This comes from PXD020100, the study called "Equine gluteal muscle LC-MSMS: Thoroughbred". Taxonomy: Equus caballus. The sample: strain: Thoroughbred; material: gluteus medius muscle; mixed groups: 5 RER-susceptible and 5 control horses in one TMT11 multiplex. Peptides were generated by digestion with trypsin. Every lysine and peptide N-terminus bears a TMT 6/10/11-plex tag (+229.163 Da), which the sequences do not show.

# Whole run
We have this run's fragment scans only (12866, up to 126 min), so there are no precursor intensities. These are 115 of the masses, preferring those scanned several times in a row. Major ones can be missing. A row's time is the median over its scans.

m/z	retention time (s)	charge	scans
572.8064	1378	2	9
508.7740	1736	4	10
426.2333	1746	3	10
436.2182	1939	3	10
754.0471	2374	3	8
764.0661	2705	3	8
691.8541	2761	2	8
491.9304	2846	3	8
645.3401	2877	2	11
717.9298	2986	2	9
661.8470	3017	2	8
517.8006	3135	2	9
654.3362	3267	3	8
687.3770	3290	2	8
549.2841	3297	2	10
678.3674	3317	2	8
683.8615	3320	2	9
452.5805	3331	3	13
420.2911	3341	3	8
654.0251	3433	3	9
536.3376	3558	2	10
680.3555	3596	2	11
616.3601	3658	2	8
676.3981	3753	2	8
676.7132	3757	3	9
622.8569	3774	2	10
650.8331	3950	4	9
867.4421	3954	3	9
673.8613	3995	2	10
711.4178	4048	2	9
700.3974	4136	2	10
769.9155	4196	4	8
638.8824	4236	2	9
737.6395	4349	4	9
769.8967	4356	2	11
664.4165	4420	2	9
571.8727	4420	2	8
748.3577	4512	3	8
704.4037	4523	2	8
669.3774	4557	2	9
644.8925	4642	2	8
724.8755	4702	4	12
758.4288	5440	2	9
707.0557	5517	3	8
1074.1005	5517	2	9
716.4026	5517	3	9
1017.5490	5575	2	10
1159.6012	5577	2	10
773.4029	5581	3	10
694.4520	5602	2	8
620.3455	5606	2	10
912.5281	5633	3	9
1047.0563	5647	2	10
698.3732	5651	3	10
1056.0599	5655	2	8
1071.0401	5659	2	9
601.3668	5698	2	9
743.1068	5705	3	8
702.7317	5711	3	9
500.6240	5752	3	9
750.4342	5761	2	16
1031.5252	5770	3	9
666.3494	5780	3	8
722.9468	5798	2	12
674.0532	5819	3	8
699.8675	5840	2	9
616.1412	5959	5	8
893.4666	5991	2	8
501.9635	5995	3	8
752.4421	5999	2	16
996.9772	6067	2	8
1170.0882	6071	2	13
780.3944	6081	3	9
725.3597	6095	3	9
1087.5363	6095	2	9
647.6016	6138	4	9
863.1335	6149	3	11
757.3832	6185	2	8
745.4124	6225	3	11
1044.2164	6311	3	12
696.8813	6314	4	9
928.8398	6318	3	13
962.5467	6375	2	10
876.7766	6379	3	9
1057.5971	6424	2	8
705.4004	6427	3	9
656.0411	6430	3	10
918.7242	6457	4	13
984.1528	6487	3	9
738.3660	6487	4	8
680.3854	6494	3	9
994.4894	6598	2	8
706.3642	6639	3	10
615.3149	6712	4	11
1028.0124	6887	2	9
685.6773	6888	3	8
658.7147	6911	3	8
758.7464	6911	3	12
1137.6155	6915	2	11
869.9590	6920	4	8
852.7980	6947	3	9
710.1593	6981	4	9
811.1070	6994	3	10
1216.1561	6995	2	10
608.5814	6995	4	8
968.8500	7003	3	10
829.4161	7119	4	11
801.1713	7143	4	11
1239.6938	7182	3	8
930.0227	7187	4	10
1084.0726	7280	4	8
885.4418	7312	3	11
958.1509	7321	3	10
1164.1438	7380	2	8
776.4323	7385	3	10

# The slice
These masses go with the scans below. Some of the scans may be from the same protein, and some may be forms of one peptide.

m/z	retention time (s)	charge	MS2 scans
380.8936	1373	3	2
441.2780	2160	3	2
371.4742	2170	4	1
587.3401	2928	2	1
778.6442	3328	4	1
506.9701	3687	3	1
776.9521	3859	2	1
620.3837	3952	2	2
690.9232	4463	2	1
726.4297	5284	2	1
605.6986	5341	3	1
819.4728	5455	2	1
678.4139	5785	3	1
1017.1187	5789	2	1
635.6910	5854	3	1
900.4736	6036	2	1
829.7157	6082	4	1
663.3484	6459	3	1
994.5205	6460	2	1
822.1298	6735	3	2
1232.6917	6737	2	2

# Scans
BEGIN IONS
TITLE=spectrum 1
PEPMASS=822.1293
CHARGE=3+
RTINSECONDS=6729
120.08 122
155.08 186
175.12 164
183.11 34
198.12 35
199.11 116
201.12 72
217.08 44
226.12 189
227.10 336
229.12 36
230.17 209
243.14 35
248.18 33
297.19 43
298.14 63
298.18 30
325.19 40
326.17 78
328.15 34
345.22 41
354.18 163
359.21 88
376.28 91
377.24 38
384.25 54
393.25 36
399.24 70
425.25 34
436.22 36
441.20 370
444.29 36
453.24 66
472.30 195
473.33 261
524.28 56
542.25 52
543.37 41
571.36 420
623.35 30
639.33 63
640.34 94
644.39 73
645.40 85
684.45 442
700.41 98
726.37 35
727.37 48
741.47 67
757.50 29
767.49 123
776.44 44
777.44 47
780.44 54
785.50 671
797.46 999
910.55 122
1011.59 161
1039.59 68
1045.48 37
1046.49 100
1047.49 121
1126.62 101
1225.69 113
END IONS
Assignments:
mz,ion
175.12,y1 +R
345.22,y3 +AV
444.29,y4 +V
700.41,y7 +GAQ
797.46,y8 +P
399.24,y8++
910.55,y9 +I
1039.59,y10 +E
1126.62,y11 +S
359.21,b1 +E
472.30,b2 +L
571.36,b3 +V
684.45,b4 +I
785.50,b5 +T
1011.59,b7 +PE
1225.69,b9 +VD
780.44,y8-NH3
767.49,b5-H2O
543.37,a3
757.50,a5
155.08,internal PG
183.11,internal LS-H2O
199.11,internal TP
201.12,internal LS
217.08,internal SE
226.12,internal PGA
227.10,internal PE
229.12,internal EV
326.17,internal PEV
328.15,internal TPE
354.18,internal PGAQ
441.20,internal PEVD
453.24,internal PGAQV
524.28,internal PGAQVA
230.17,intact tag
Best hit: ELVITPEVDLSEIPGAQVAVR [near certain, 99%]

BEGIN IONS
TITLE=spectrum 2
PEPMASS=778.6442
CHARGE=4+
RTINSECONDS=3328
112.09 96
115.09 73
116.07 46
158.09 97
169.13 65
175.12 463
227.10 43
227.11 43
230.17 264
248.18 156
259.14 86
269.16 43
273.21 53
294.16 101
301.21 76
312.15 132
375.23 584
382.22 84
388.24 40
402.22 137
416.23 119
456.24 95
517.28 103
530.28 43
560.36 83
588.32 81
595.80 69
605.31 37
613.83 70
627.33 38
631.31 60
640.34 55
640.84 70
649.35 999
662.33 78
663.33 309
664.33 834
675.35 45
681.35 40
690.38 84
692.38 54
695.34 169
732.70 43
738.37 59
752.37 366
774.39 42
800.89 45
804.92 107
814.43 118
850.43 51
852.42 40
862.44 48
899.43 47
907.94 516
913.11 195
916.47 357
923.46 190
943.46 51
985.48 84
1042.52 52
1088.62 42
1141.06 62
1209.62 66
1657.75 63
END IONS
Assignments:
mz,ion
175.12,y1 +R
375.23,y3 +VT
690.38,y6 +VTD
916.47,y8 +PE
613.83,y11++ +PGR
649.35,y12++ +A
804.92,y15++ +PVD
1141.06,y21++
301.21,b1 +A
388.24,b2 +S
517.28,b3 +E
588.32,b4 +A
675.35,b5 +S
416.23,b6++ +R
530.28,b8++ +PM
595.80,b9++ +M
631.31,b10++ +A
695.34,b11++ +Q
752.37,b12++ +N
800.89,b13++ +P
850.43,b14++ +V
907.94,b15++ +D
943.46,b16++ +A
732.70,b19+++ +PGR
913.11,b24+++
158.09,y1-NH3
259.14,y2-NH3
1209.62,y11-NH3
605.31,y11-NH3++
640.34,y12-H2O++
640.84,y12-NH3++
814.43,b6-NH3
456.24,b7-NH3++
1042.52,b8-NH3
899.43,b15-NH3++
273.21,a1
774.39,p-NH3++++
227.10,internal PE
312.15,internal PVD
382.22,internal APGR
112.09,imm(R-NH3)
230.17,intact tag
Best hit: ASEASRPMMAQNPVDAPGRPEVTDVTR [near certain, 99%]

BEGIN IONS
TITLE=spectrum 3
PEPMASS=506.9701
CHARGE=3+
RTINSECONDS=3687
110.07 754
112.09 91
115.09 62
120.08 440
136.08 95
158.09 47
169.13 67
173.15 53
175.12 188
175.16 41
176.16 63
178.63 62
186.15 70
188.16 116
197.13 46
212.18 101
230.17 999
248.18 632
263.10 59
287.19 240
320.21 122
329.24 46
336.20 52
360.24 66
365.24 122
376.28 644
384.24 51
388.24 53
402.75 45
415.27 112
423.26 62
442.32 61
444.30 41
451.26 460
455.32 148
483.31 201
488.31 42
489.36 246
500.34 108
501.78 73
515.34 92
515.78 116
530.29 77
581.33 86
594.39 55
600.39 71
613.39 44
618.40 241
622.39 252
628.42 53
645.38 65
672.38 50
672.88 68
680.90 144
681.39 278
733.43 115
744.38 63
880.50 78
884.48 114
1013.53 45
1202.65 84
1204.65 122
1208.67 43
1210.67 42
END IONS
Assignments:
mz,ion
376.28,y1 +K
489.36,y2 +I
618.40,y3 +E
733.43,y4 +D
880.50,y5 +F
287.19,b1 +G
384.24,b2 +P
483.31,b3 +V
320.21,b4++ +R
451.26,b6++ +FD
515.78,b7++ +E
600.39,y3-H2O
622.39,b4-NH3
884.48,b6-NH3
1013.53,b7-NH3
455.32,a3
112.09,imm(R-NH3)
120.08,imm(F)
230.17,intact tag
Best hit: GPVRFDEIK [near certain, 99%]

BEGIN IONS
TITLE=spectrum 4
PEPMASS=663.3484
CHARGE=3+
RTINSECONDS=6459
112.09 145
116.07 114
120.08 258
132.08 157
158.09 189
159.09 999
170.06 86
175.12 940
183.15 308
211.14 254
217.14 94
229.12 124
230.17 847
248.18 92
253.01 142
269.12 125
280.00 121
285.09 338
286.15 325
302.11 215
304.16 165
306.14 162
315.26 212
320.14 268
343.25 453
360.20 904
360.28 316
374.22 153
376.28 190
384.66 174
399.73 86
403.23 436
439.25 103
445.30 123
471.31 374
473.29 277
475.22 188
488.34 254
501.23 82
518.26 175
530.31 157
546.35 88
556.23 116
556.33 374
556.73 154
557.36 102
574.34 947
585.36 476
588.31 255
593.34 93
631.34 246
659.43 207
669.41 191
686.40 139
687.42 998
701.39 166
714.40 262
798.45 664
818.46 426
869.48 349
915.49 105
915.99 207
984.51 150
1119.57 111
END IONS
Assignments:
mz,ion
175.12,y1 +R
360.20,y4 +GGA
475.22,y5 +D
588.31,y6 +L
701.39,y7 +L
798.45,y8 +P
399.73,y8++
869.48,y9 +A
984.51,y10 +D
374.22,b2 +GS
473.29,b3 +V
574.34,b4 +T
687.42,b5 +L
818.46,b6 +M
1119.57,b8 +WD
158.09,y1-NH3
286.15,y3-NH3
556.33,b4-H2O
669.41,b5-H2O
445.30,a3
546.35,a4
659.43,a5
183.15,internal PL-CO
211.14,internal PL
229.12,internal LD
302.11,internal WD
439.25,internal PLLD
112.09,imm(R-NH3)
159.09,imm(W)
230.17,intact tag
Best hit: GSVTLMWDAPLLDGGAR [near certain, 99%]

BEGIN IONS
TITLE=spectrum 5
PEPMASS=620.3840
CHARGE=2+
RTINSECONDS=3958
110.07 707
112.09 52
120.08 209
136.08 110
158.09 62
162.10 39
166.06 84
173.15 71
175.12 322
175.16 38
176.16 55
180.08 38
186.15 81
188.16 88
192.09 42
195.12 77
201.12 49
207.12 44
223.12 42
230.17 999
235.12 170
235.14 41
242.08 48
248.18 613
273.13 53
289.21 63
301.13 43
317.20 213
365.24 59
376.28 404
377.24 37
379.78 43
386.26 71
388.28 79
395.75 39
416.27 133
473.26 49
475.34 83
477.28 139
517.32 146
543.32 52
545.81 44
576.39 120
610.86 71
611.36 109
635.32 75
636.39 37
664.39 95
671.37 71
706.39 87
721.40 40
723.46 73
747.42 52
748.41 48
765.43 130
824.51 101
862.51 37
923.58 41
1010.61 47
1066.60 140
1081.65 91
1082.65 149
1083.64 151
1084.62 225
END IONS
Assignments:
mz,ion
376.28,y1 +K
475.34,y2 +V
576.39,y3 +T
723.46,y4 +F
824.51,y5 +T
923.58,y6 +V
317.20,b1 +S
416.27,b2 +V
517.32,b3 +T
664.39,b4 +F
765.43,b5 +T
747.42,b5-H2O
289.21,a1
388.28,a2
636.39,a4
120.08,imm(F)
230.17,intact tag
Best hit: SVTFTVK [near certain, 99%]

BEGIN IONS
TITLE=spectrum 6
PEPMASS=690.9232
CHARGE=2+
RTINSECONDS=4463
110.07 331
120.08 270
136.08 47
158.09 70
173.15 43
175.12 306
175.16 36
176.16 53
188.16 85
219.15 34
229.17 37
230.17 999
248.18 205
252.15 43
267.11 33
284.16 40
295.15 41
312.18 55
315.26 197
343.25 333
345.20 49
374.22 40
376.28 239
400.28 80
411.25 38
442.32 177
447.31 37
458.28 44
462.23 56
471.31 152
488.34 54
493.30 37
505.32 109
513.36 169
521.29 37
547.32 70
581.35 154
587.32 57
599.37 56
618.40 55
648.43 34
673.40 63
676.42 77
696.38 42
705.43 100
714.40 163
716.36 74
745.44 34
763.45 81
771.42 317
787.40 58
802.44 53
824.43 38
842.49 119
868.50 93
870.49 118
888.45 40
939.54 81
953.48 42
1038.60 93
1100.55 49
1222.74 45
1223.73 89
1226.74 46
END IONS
Assignments:
mz,ion
376.28,y1 +K
505.32,y2 +E
618.40,y3 +I
705.43,y4 +S
868.50,y5 +Y
939.54,y6 +A
1038.60,y7 +V
343.25,b1 +I
442.32,b2 +V
513.36,b3 +A
676.42,b4 +Y
763.45,b5 +S
745.44,b5-H2O
315.26,a1
648.43,a4
136.08,imm(Y)
230.17,intact tag
Best hit: IVAYSIEK [near certain, 99%]

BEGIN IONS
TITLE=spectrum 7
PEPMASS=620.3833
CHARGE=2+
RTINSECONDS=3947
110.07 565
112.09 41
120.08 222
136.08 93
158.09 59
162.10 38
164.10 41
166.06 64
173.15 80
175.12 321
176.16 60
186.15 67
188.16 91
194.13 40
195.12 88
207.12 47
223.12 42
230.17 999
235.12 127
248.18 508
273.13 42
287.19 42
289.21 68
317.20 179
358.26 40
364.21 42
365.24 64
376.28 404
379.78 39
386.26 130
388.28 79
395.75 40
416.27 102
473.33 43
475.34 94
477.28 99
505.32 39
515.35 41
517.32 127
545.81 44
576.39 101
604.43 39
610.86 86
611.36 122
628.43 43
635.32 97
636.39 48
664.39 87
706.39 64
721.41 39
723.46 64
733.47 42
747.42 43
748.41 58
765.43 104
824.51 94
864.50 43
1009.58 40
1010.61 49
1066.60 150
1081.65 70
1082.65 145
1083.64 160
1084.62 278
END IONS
The same precursor as scan 5 and at about the same time. Recurring here: scan 5's b3, b4, b5, y1, y2, y3, y4 and y5.
Assignments:
mz,ion
376.28,y1 +K
475.34,y2 +V
576.39,y3 +T
723.46,y4 +F
824.51,y5 +T
317.20,b1 +S
416.27,b2 +V
517.32,b3 +T
664.39,b4 +F
765.43,b5 +T
864.50,b6 +V
358.26,y1-H2O
747.42,b5-H2O
289.21,a1
388.28,a2
636.39,a4
120.08,imm(F)
230.17,intact tag
Best hit: SVTFTVK [near certain, 99%]

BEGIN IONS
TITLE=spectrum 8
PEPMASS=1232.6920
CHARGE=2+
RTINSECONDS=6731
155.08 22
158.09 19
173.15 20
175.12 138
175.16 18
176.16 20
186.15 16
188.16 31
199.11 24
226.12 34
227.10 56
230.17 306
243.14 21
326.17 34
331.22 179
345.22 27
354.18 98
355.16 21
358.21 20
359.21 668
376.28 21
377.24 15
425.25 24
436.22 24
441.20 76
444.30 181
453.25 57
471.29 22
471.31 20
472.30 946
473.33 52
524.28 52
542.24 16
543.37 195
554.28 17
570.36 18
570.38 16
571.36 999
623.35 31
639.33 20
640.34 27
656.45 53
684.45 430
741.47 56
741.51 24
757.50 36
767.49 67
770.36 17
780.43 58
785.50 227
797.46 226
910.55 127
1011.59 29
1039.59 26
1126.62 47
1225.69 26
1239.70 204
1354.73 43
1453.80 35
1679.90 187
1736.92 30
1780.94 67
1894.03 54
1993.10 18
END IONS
The same neutral mass as scan 1, in a different charge state and at about the same time. The peaks in common include that scan's b7, b9, y1, y3, y8, y9, y10 and y11.
Assignments:
mz,ion
175.12,y1 +R
345.22,y3 +AV
797.46,y8
910.55,y9 +I
1039.59,y10 +E
1126.62,y11 +S
1239.70,y12 +L
1354.73,y13 +D
1453.80,y14 +V
1679.90,y16 +PE
1780.94,y17 +T
1894.03,y18 +I
1993.10,y19 +V
359.21,b1 +E
472.30,b2 +L
571.36,b3 +V
684.45,b4 +I
785.50,b5 +T
1011.59,b7 +PE
1225.69,b9 +VD
158.09,y1-NH3
780.43,y8-NH3
767.49,b5-H2O
331.22,a1
543.37,a3
656.45,a4
757.50,a5
155.08,internal PG
199.11,internal TP
226.12,internal PGA
227.10,internal PE
326.17,internal PEV
354.18,internal PGAQ
441.20,internal PEVD
453.25,internal PGAQV
524.28,internal PGAQVA
554.28,internal PEVDL
230.17,intact tag
Best hit: ELVITPEVDLSEIPGAQVAVR [near certain, 99%]

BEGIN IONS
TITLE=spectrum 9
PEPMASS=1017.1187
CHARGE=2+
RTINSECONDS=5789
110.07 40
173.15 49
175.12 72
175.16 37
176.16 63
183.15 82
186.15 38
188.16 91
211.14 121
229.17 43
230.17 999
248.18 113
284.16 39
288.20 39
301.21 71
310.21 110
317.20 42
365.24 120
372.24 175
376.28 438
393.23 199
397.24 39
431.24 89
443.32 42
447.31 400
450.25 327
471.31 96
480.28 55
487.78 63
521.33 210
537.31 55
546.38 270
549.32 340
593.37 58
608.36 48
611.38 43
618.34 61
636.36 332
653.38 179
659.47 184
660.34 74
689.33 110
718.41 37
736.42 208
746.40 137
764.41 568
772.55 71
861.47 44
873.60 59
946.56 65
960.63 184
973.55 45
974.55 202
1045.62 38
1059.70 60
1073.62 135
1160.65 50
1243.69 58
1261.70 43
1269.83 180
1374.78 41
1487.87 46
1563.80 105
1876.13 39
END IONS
Assignments:
mz,ion
376.28,y1 +K
447.31,y2 +A
546.38,y3 +V
659.47,y4 +I
772.55,y5 +I
873.60,y6 +T
960.63,y7 +S
1059.70,y8 +V
1269.83,y10 +PL
393.23,b1 +Y
450.25,b2 +G
549.32,b3 +V
636.36,b4 +S
764.41,b5 +Q
861.47,b6 +P
974.55,b7 +L
1073.62,b8 +V
1160.65,b9 +S
1261.70,b10 +T
1374.78,b11 +I
1487.87,b12 +I
618.34,b4-H2O
746.40,b5-H2O
1243.69,b10-H2O
365.24,a1
521.33,a3
608.36,a4
736.42,a5
946.56,a7
1045.62,a8
183.15,internal PL-CO
211.14,internal PL
310.21,internal PLV
397.24,internal PLVS
611.38,internal PLVSTI
230.17,intact tag
Best hit: YGVSQPLVSTIIVAK [near certain, 99%]

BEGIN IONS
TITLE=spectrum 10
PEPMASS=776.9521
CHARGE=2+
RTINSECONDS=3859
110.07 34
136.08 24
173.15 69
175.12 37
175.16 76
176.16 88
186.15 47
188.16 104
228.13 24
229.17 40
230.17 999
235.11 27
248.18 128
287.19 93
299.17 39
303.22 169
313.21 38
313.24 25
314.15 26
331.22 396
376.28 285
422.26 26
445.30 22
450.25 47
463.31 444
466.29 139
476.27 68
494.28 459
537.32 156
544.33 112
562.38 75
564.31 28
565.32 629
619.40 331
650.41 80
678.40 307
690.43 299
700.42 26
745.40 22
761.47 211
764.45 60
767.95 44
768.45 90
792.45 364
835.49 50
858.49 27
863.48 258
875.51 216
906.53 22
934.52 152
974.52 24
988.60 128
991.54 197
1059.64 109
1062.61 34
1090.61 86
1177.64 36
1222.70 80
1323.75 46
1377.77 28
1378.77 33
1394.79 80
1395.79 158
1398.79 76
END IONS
Assignments:
mz,ion
376.28,y1 +K
463.31,y2 +S
562.38,y3 +V
619.40,y4 +G
690.43,y5 +A
761.47,y6 +A
875.51,y7 +N
988.60,y8 +L
1059.64,y9 +A
1222.70,y10 +Y
331.22,b1 +T
494.28,b2 +Y
565.32,b3 +A
678.40,b4 +L
792.45,b5 +N
863.48,b6 +A
934.52,b7 +A
991.54,b8 +G
1090.61,b9 +V
1177.64,b10 +S
445.30,y2-H2O
858.49,y7-NH3
476.27,b2-H2O
974.52,b8-NH3
303.22,a1
466.29,a2
537.32,a3
650.41,a4
764.45,a5
835.49,a6
906.53,a7
1062.61,a9
767.95,p-H2O++
768.45,p-NH3++
228.13,internal LN
235.11,internal YA
299.17,internal ALN
314.15,internal NAAG
136.08,imm(Y)
230.17,intact tag
Best hit: TYALNAAGVSK [near certain, 99%]

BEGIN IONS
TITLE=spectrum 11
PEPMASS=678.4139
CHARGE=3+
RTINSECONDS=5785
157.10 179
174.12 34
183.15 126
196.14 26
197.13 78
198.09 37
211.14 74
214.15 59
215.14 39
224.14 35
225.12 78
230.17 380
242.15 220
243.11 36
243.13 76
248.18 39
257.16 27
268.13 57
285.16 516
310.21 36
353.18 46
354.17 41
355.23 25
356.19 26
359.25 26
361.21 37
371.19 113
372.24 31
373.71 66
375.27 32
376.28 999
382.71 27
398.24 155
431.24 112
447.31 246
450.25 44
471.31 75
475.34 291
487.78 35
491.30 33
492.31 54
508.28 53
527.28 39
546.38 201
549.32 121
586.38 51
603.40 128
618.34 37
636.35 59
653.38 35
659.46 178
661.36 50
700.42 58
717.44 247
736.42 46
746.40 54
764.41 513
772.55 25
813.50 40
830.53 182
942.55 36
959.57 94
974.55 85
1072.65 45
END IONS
The same neutral mass as scan 9, at another charge and at about the same time. Shared peaks include scan 9's b4, b5, b7, y1, y2, y3, y4 and y5.
Assignments:
mz,ion
376.28,y1 +K
447.31,y2 +A
546.38,y3 +V
659.46,y4 +I
772.55,y5 +I
450.25,b2 +YG
549.32,b3 +V
636.35,b4 +S
764.41,b5 +Q
974.55,b7 +PL
359.25,y1-NH3
618.34,b4-H2O
746.40,b5-H2O
736.42,a5
310.21,internal PLV
230.17,intact tag
Best hit: YGVSQPLVSTIIVAK [near certain, 99%]

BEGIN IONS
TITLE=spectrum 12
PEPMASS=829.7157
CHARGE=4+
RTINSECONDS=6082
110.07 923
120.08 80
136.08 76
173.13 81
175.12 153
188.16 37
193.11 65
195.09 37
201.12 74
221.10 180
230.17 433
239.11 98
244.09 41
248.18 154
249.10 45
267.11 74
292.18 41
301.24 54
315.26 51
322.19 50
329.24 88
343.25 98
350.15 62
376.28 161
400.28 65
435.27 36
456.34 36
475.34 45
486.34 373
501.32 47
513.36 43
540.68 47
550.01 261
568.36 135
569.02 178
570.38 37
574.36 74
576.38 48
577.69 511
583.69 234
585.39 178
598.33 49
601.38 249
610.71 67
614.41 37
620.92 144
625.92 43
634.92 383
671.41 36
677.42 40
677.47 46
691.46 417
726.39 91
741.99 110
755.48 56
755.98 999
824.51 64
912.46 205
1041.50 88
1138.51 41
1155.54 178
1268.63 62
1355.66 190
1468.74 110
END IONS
Assignments:
mz,ion
175.12,y1 +R
322.19,y2 +F
435.27,y3 +L
598.33,y4 +Y
726.39,y5 +Q
912.46,y7 +GE
1041.50,y8 +E
1155.54,y9 +N
1268.63,y10 +L
1355.66,y11 +S
1468.74,y12 +I
329.24,b1 +V
400.28,b2 +A
501.32,b3 +T
614.41,b4 +L
486.34,b5++ +K
585.39,b7++ +PT
634.92,b8++ +V
691.46,b9++ +L
755.98,b10++ +E
824.51,b11++ +H
550.01,b11+++
583.69,b12+++ +T
1138.51,y9-NH3
576.38,b7-H2O++
625.92,b8-H2O++
301.24,a1
173.13,internal TV-CO
201.12,internal TV
221.10,internal HT-H2O
239.11,internal HT
244.09,internal NE
249.10,internal EH-H2O
267.11,internal EH
110.07,imm(H)
120.08,imm(F)
136.08,imm(Y)
230.17,intact tag
Best hit: VATLKPTVLEHTVISLNEGEQYLFR [near certain, 99%]

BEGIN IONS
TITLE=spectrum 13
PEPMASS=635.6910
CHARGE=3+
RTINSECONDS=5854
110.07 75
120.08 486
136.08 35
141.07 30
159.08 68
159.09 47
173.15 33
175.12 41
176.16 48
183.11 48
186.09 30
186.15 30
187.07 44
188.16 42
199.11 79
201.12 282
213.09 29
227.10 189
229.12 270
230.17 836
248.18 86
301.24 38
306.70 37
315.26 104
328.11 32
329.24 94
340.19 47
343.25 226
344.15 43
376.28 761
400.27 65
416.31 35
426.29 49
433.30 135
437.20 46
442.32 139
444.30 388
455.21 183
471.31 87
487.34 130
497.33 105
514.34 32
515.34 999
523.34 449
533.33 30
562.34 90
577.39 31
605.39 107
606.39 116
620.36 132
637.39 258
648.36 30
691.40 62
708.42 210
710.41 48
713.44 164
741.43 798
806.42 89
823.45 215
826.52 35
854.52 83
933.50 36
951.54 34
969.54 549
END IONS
Assignments:
mz,ion
376.28,y1 +K
523.34,y2 +F
637.39,y3 +N
708.42,y4 +A
823.45,y5 +D
343.25,b1 +L
444.30,b2 +T
515.34,b3 +A
741.43,b5 +PE
854.52,b6 +L
969.54,b7 +D
620.36,y3-NH3
691.40,y4-NH3
806.42,y5-NH3
426.29,b2-H2O
497.33,b3-H2O
951.54,b7-H2O
315.26,a1
416.31,a2
487.34,a3
713.44,a5
826.52,a6
159.08,internal DA-CO
186.09,internal AN
187.07,internal DA
199.11,internal PE-CO
201.12,internal LD-CO
227.10,internal PE
229.12,internal LD
340.19,internal PEL
344.15,internal DID
455.21,internal PELD
120.08,imm(F)
230.17,intact tag
Best hit: LTAPELDIDANFK [near certain, 99%]

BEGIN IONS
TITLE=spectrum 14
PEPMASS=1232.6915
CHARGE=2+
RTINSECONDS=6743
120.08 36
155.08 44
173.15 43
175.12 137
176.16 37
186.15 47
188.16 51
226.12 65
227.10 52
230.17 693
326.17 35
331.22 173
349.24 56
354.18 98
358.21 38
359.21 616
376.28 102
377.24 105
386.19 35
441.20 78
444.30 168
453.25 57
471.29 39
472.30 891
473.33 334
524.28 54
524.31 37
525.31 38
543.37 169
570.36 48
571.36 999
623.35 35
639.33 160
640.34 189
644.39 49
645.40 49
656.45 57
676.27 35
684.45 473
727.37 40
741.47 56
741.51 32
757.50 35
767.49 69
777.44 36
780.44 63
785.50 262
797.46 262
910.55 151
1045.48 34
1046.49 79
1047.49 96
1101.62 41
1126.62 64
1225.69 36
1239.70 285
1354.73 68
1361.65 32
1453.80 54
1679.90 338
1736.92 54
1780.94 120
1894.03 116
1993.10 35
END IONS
Same precursor as scan 8 and at about the same time. Shared peaks include that scan's y11, y12, y13, y14, y16, y17, y18 and y19.
Assignments:
mz,ion
175.12,y1 +R
797.46,y8
910.55,y9 +I
1126.62,y11 +SE
1239.70,y12 +L
1354.73,y13 +D
1453.80,y14 +V
1679.90,y16 +PE
1780.94,y17 +T
1894.03,y18 +I
1993.10,y19 +V
359.21,b1 +E
472.30,b2 +L
571.36,b3 +V
684.45,b4 +I
785.50,b5 +T
1225.69,b9
780.44,y8-NH3
767.49,b5-H2O
331.22,a1
444.30,a2
543.37,a3
656.45,a4
757.50,a5
155.08,internal PG
226.12,internal PGA
227.10,internal PE
326.17,internal PEV
354.18,internal PGAQ
441.20,internal PEVD
453.25,internal PGAQV
524.28,internal PGAQVA
230.17,intact tag
Best hit: ELVITPEVDLSEIPGAQVAVR [near certain, 99%]

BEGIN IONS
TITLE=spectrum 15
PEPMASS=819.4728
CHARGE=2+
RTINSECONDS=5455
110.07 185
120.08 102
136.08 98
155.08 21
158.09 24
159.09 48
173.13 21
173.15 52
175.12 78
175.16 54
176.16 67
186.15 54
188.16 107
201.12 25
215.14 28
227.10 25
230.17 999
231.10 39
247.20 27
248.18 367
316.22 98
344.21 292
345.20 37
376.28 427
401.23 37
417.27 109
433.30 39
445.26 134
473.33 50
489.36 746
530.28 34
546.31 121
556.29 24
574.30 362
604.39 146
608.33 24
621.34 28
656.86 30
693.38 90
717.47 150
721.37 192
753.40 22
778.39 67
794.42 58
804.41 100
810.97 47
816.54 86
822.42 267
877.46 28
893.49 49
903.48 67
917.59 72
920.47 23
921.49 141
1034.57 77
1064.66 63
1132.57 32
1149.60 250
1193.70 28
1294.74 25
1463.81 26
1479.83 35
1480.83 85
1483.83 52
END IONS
Assignments:
mz,ion
376.28,y1 +K
489.36,y2 +L
604.39,y3 +D
717.47,y4 +L
816.54,y5 +V
917.59,y6 +T
1064.66,y7 +F
1193.70,y8 +E
1294.74,y9 +T
344.21,b1 +N
445.26,b2 +T
574.30,b3 +E
721.37,b4 +F
822.42,b5 +T
921.49,b6 +V
1034.57,b7 +L
1149.60,b8 +D
556.29,b3-H2O
804.41,b5-H2O
903.48,b6-H2O
1132.57,b8-NH3
316.22,a1
417.27,a2
546.31,a3
693.38,a4
794.42,a5
893.49,a6
810.97,p-NH3++
173.13,internal TV-CO
201.12,internal TV
231.10,internal TE
120.08,imm(F)
230.17,intact tag
Best hit: NTEFTVLDLK [near certain, 99%]

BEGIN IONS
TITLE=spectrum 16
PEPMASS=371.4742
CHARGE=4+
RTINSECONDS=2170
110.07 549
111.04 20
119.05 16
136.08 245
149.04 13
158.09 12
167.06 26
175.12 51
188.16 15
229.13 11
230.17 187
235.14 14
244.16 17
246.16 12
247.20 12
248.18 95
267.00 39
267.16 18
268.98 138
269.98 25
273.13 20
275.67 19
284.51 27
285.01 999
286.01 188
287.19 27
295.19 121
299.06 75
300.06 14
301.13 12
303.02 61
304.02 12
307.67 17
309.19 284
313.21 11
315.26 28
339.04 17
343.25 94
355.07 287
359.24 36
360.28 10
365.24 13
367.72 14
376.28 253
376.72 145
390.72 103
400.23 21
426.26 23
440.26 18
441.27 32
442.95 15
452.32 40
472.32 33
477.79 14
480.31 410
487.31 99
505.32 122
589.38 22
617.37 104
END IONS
Assignments:
mz,ion
376.28,y1 +K
505.32,y2 +E
343.25,b1 +I
480.31,b2 +H
617.37,b3 +H
309.19,b3++
390.72,b4++ +Y
440.26,b5++ +V
487.31,y2-H2O
244.16,y2-H2O++
315.26,a1
452.32,a2
589.38,a3
273.13,internal HY-CO
301.13,internal HY
110.07,imm(H)
136.08,imm(Y)
230.17,intact tag
Best hit: IHHYVVEK [near certain, 99%]

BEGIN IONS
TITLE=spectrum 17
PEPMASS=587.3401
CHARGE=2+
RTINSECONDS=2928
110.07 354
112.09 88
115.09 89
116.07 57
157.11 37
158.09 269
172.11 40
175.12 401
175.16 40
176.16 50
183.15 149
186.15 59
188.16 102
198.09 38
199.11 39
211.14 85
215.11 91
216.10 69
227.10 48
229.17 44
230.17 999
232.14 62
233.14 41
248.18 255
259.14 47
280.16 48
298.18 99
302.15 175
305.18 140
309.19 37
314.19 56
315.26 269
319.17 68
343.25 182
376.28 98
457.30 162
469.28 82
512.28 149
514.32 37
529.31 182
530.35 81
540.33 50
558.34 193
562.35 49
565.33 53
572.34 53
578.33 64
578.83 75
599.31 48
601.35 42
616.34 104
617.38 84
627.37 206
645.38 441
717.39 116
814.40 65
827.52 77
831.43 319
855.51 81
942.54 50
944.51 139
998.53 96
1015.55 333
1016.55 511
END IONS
Assignments:
mz,ion
175.12,y1 +R
232.14,y2 +G
319.17,y3 +S
529.31,y5 +PI
616.34,y6 +S
717.39,y7 +T
831.43,y8 +N
343.25,b1 +I
457.30,b2 +N
558.34,b3 +T
645.38,b4 +S
855.51,b6 +PI
942.54,b7 +S
157.11,y1-H2O
158.09,y1-NH3
215.11,y2-NH3
302.15,y3-NH3
512.28,y5-NH3
599.31,y6-NH3
814.40,y8-NH3
540.33,b3-H2O
627.37,b4-H2O
315.26,a1
530.35,a3
617.38,a4
827.52,a6
578.33,p-H2O++
578.83,p-NH3++
183.15,internal PI-CO
198.09,internal NT-H2O
211.14,internal PI
216.10,internal NT
280.16,internal SPI-H2O
298.18,internal SPI
112.09,imm(R-NH3)
230.17,intact tag
Best hit: INTSPISGR [near certain, 99%]

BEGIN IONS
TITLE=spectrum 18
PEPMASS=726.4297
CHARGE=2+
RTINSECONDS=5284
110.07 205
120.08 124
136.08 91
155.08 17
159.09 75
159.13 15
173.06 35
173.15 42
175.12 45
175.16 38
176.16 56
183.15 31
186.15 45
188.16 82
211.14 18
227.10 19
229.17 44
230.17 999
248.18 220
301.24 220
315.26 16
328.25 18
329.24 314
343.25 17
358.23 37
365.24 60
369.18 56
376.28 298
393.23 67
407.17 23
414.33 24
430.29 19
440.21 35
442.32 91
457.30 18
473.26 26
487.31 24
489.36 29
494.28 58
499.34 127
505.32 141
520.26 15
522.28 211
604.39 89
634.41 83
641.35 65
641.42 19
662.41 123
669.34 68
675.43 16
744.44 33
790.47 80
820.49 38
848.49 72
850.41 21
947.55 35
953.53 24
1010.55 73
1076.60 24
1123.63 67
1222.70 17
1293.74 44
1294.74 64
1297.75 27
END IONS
Assignments:
mz,ion
376.28,y1 +K
505.32,y2 +E
604.39,y3 +V
790.47,y4 +W
953.53,y5 +Y
1010.55,y6 +G
1123.63,y7 +I
329.24,b1 +V
442.32,b2 +I
499.34,b3 +G
662.41,b4 +Y
848.49,b5 +W
947.55,b6 +V
1076.60,b7 +E
487.31,y2-H2O
301.24,a1
414.33,a2
634.41,a4
820.49,a5
407.17,internal GYW
520.26,internal IGYW
136.08,imm(Y)
159.09,imm(W)
230.17,intact tag
Best hit: VIGYWVEK [near certain, 99%]

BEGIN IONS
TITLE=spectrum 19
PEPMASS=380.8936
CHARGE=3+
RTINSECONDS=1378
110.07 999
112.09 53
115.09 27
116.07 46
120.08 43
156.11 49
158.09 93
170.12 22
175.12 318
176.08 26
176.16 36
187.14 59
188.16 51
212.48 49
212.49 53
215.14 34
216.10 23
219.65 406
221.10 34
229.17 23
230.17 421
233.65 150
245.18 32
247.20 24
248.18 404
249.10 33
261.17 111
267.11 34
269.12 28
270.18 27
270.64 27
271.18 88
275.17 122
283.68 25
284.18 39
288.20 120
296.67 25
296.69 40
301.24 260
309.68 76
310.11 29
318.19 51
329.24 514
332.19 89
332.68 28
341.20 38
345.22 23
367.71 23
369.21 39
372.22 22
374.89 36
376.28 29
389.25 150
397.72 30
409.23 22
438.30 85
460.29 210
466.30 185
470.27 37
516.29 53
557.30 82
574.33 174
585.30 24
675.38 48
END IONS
Assignments:
mz,ion
175.12,y1 +R
288.20,y2 +I
389.25,y3 +T
460.29,y4 +A
574.33,y5 +N
675.38,y6 +T
329.24,b1 +V
466.30,b2 +H
233.65,b2++
284.18,b3++ +T
341.20,b4++ +N
158.09,y1-NH3
271.18,y2-NH3
372.22,y3-NH3
557.30,y5-NH3
397.72,y7-H2O++
275.17,b3-H2O++
332.19,b4-H2O++
332.68,b4-NH3++
367.71,b5-H2O++
301.24,a1
438.30,a2
374.89,p-H2O+++
187.14,internal TI-CO
215.14,internal TI
216.10,internal TN
110.07,imm(H)
112.09,imm(R-NH3)
230.17,intact tag
Best hit: VHTNATIR [near certain, 99%]

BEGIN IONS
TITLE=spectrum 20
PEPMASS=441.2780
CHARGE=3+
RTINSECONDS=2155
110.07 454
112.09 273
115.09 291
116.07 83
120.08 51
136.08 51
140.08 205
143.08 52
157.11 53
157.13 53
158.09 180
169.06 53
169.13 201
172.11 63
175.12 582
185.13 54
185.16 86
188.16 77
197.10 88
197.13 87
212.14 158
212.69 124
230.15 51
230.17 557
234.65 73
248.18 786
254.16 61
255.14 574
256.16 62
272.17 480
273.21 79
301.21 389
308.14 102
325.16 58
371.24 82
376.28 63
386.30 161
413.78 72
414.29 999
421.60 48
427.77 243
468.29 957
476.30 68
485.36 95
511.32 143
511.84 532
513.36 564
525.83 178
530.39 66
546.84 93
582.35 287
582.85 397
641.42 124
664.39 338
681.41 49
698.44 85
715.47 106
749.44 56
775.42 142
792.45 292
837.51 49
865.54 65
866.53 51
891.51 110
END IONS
Assignments:
mz,ion
175.12,y1 +R
272.17,y2 +P
371.24,y3 +V
468.29,y4 +P
234.65,y4++
681.41,y6 +GR
511.32,y9++ +LVQ
301.21,b1 +A
414.29,b2 +L
513.36,b3 +V
641.42,b4 +Q
698.44,b5 +G
427.77,b6++ +R
476.30,b7++ +P
525.83,b8++ +V
157.11,y1-H2O
158.09,y1-NH3
254.16,y2-H2O
255.14,y2-NH3
664.39,y6-NH3
792.45,y7-NH3
891.51,y8-NH3
837.51,b6-NH3
273.21,a1
386.30,a2
485.36,a3
169.13,internal PV-CO
197.13,internal PV
112.09,imm(R-NH3)
230.17,intact tag
Best hit: ALVQGRPVPR [near certain, 99%]

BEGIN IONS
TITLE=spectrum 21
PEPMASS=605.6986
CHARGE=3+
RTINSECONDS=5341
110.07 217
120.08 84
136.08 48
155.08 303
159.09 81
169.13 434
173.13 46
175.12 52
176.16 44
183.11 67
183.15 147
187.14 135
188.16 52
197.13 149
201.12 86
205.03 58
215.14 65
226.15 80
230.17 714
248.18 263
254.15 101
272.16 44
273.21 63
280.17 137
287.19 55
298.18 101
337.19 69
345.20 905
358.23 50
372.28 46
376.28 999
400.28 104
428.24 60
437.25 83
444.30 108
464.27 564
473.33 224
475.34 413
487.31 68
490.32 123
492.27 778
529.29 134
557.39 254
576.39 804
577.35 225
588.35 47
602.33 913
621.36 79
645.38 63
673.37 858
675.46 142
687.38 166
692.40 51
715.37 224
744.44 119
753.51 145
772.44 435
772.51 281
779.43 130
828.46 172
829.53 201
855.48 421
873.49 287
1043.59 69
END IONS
Assignments:
mz,ion
376.28,y1 +K
475.34,y2 +V
576.39,y3 +T
675.46,y4 +V
772.51,y5 +P
829.53,y6 +G
287.19,b1 +G
400.28,b2 +L
487.31,b3 +S
602.33,b4 +D
673.37,b5 +A
772.44,b6 +V
873.49,b7 +T
1043.59,b9 +IG
855.48,b7-H2O
372.28,a2
645.38,a5
744.44,a6
155.08,internal GP
169.13,internal PV-CO
173.13,internal LS-CO
183.11,internal LS-H2O
187.14,internal TI-CO
197.13,internal PV
201.12,internal LS
215.14,internal TI
254.15,internal GPV
272.16,internal AVT
280.17,internal PVT-H2O
298.18,internal PVT
230.17,intact tag
Best hit: GLSDAVTIGPVTVK [near certain, 99%]

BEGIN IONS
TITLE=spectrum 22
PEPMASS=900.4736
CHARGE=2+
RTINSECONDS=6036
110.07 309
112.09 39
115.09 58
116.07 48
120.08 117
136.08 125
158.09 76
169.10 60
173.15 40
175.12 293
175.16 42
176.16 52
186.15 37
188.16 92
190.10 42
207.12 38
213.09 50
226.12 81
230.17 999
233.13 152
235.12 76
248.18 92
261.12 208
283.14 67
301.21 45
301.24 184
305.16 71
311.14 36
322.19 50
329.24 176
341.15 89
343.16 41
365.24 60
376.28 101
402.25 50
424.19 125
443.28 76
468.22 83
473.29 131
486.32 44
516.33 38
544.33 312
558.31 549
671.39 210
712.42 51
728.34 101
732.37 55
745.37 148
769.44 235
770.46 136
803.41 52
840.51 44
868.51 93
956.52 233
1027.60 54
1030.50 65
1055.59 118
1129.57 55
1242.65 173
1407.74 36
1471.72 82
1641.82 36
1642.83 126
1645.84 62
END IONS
Assignments:
mz,ion
175.12,y1 +R
322.19,y2 +F
745.37,y5 +PYY
1030.50,y8 +EGV
1129.57,y9 +V
1242.65,y10 +L
1471.72,y12 +ND
329.24,b1 +V
443.28,b2 +N
558.31,b3 +D
671.39,b4 +L
770.46,b5 +V
956.52,b7 +EG
1055.59,b8 +V
158.09,y1-NH3
305.16,y2-NH3
468.22,y3-NH3
728.34,y5-NH3
301.24,a1
1027.60,a8
233.13,internal PY-CO
261.12,internal PY
283.14,internal YF-CO
311.14,internal YF
343.16,internal NDL
424.19,internal PYY
112.09,imm(R-NH3)
120.08,imm(F)
136.08,imm(Y)
230.17,intact tag
Best hit: VNDLVEGVPYYFR [near certain, 99%]

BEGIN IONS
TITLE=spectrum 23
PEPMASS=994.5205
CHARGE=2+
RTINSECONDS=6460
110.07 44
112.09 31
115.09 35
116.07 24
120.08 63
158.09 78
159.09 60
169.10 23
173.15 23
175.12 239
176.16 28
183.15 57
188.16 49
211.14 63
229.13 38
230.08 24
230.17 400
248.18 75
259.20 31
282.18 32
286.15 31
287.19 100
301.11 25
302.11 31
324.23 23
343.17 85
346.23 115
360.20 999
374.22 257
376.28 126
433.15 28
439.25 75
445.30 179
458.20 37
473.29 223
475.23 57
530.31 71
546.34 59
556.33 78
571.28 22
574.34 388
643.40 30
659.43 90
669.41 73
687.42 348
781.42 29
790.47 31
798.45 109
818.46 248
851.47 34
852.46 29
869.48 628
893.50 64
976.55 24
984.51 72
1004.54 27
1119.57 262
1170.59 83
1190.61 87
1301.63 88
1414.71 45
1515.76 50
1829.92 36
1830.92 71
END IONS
The same neutral mass as scan 4, at another charge and at about the same time. Shared peaks include scan 4's b6, b8, y1, y4, y5, y8, y9 and y10.
Assignments:
mz,ion
175.12,y1 +R
360.20,y4 +GGA
475.23,y5 +D
798.45,y8 +PLL
869.48,y9 +A
984.51,y10 +D
1170.59,y11 +W
1301.63,y12 +M
1414.71,y13 +L
1515.76,y14 +T
287.19,b1 +G
374.22,b2 +S
473.29,b3 +V
574.34,b4 +T
687.42,b5 +L
818.46,b6 +M
1004.54,b7 +W
1119.57,b8 +D
1190.61,b9 +A
158.09,y1-NH3
229.13,y2-NH3
286.15,y3-NH3
343.17,y4-NH3
458.20,y5-NH3
571.28,y6-NH3
781.42,y8-NH3
851.47,y9-H2O
852.46,y9-NH3
556.33,b4-H2O
669.41,b5-H2O
259.20,a1
346.23,a2
445.30,a3
546.34,a4
659.43,a5
790.47,a6
976.55,a7
169.10,internal AP
183.15,internal PL-CO
211.14,internal PL
230.08,internal DGG
282.18,internal APL
301.11,internal DGGA
302.11,internal WD
324.23,internal PLL
433.15,internal MWD
439.25,internal PLLD
112.09,imm(R-NH3)
159.09,imm(W)
230.17,intact tag
Best hit: GSVTLMWDAPLLDGGAR [near certain, 99%]

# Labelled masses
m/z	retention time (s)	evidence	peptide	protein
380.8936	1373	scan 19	VHTNATIR	TTN
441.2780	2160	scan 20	ALVQGRPVPR	TTN
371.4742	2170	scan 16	IHHYVVEK	TTN
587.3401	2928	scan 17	INTSPISGR	TTN
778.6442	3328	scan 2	ASEASRPMMAQNPVDAPGRPEVTDVTR	TTN
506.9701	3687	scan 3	GPVRFDEIK	TTN
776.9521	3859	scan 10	TYALNAAGVSK	TTN
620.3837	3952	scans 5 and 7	SVTFTVK	TTN
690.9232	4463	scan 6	IVAYSIEK	TTN
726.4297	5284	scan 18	VIGYWVEK	TTN
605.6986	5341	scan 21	GLSDAVTIGPVTVK	TTN
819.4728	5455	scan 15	NTEFTVLDLK	TTN
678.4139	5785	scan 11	YGVSQPLVSTIIVAK	TTN
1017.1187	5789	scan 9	YGVSQPLVSTIIVAK	TTN
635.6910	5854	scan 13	LTAPELDIDANFK	TTN
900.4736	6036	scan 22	VNDLVEGVPYYFR	TTN
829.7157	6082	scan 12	VATLKPTVLEHTVISLNEGEQYLFR	TTN
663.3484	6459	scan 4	GSVTLMWDAPLLDGGAR	TTN
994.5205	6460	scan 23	GSVTLMWDAPLLDGGAR	TTN
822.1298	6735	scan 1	ELVITPEVDLSEIPGAQVAVR	TTN
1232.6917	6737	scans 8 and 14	ELVITPEVDLSEIPGAQVAVR	TTN

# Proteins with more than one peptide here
- Scans 1, 2, 3, 4, 5, 6, 7, 8, 9, 10, 11, 12, 13, 14, 15, 16, 17, 18, 19, 20, 21, 22 and 23: 18 peptides of Titin (TTN, A0A5F5PKC5). These scans cover residues 28432-28466, 28552-28560, 28627-28641, 28696-28704, 28776-28783, 28870-28879, 29242-29254, 29328-29334, 29353-29377, 29399-29411, 29762-29769, 29805-29842, 30281-30298 and 30574-30598 of its 34359 residues.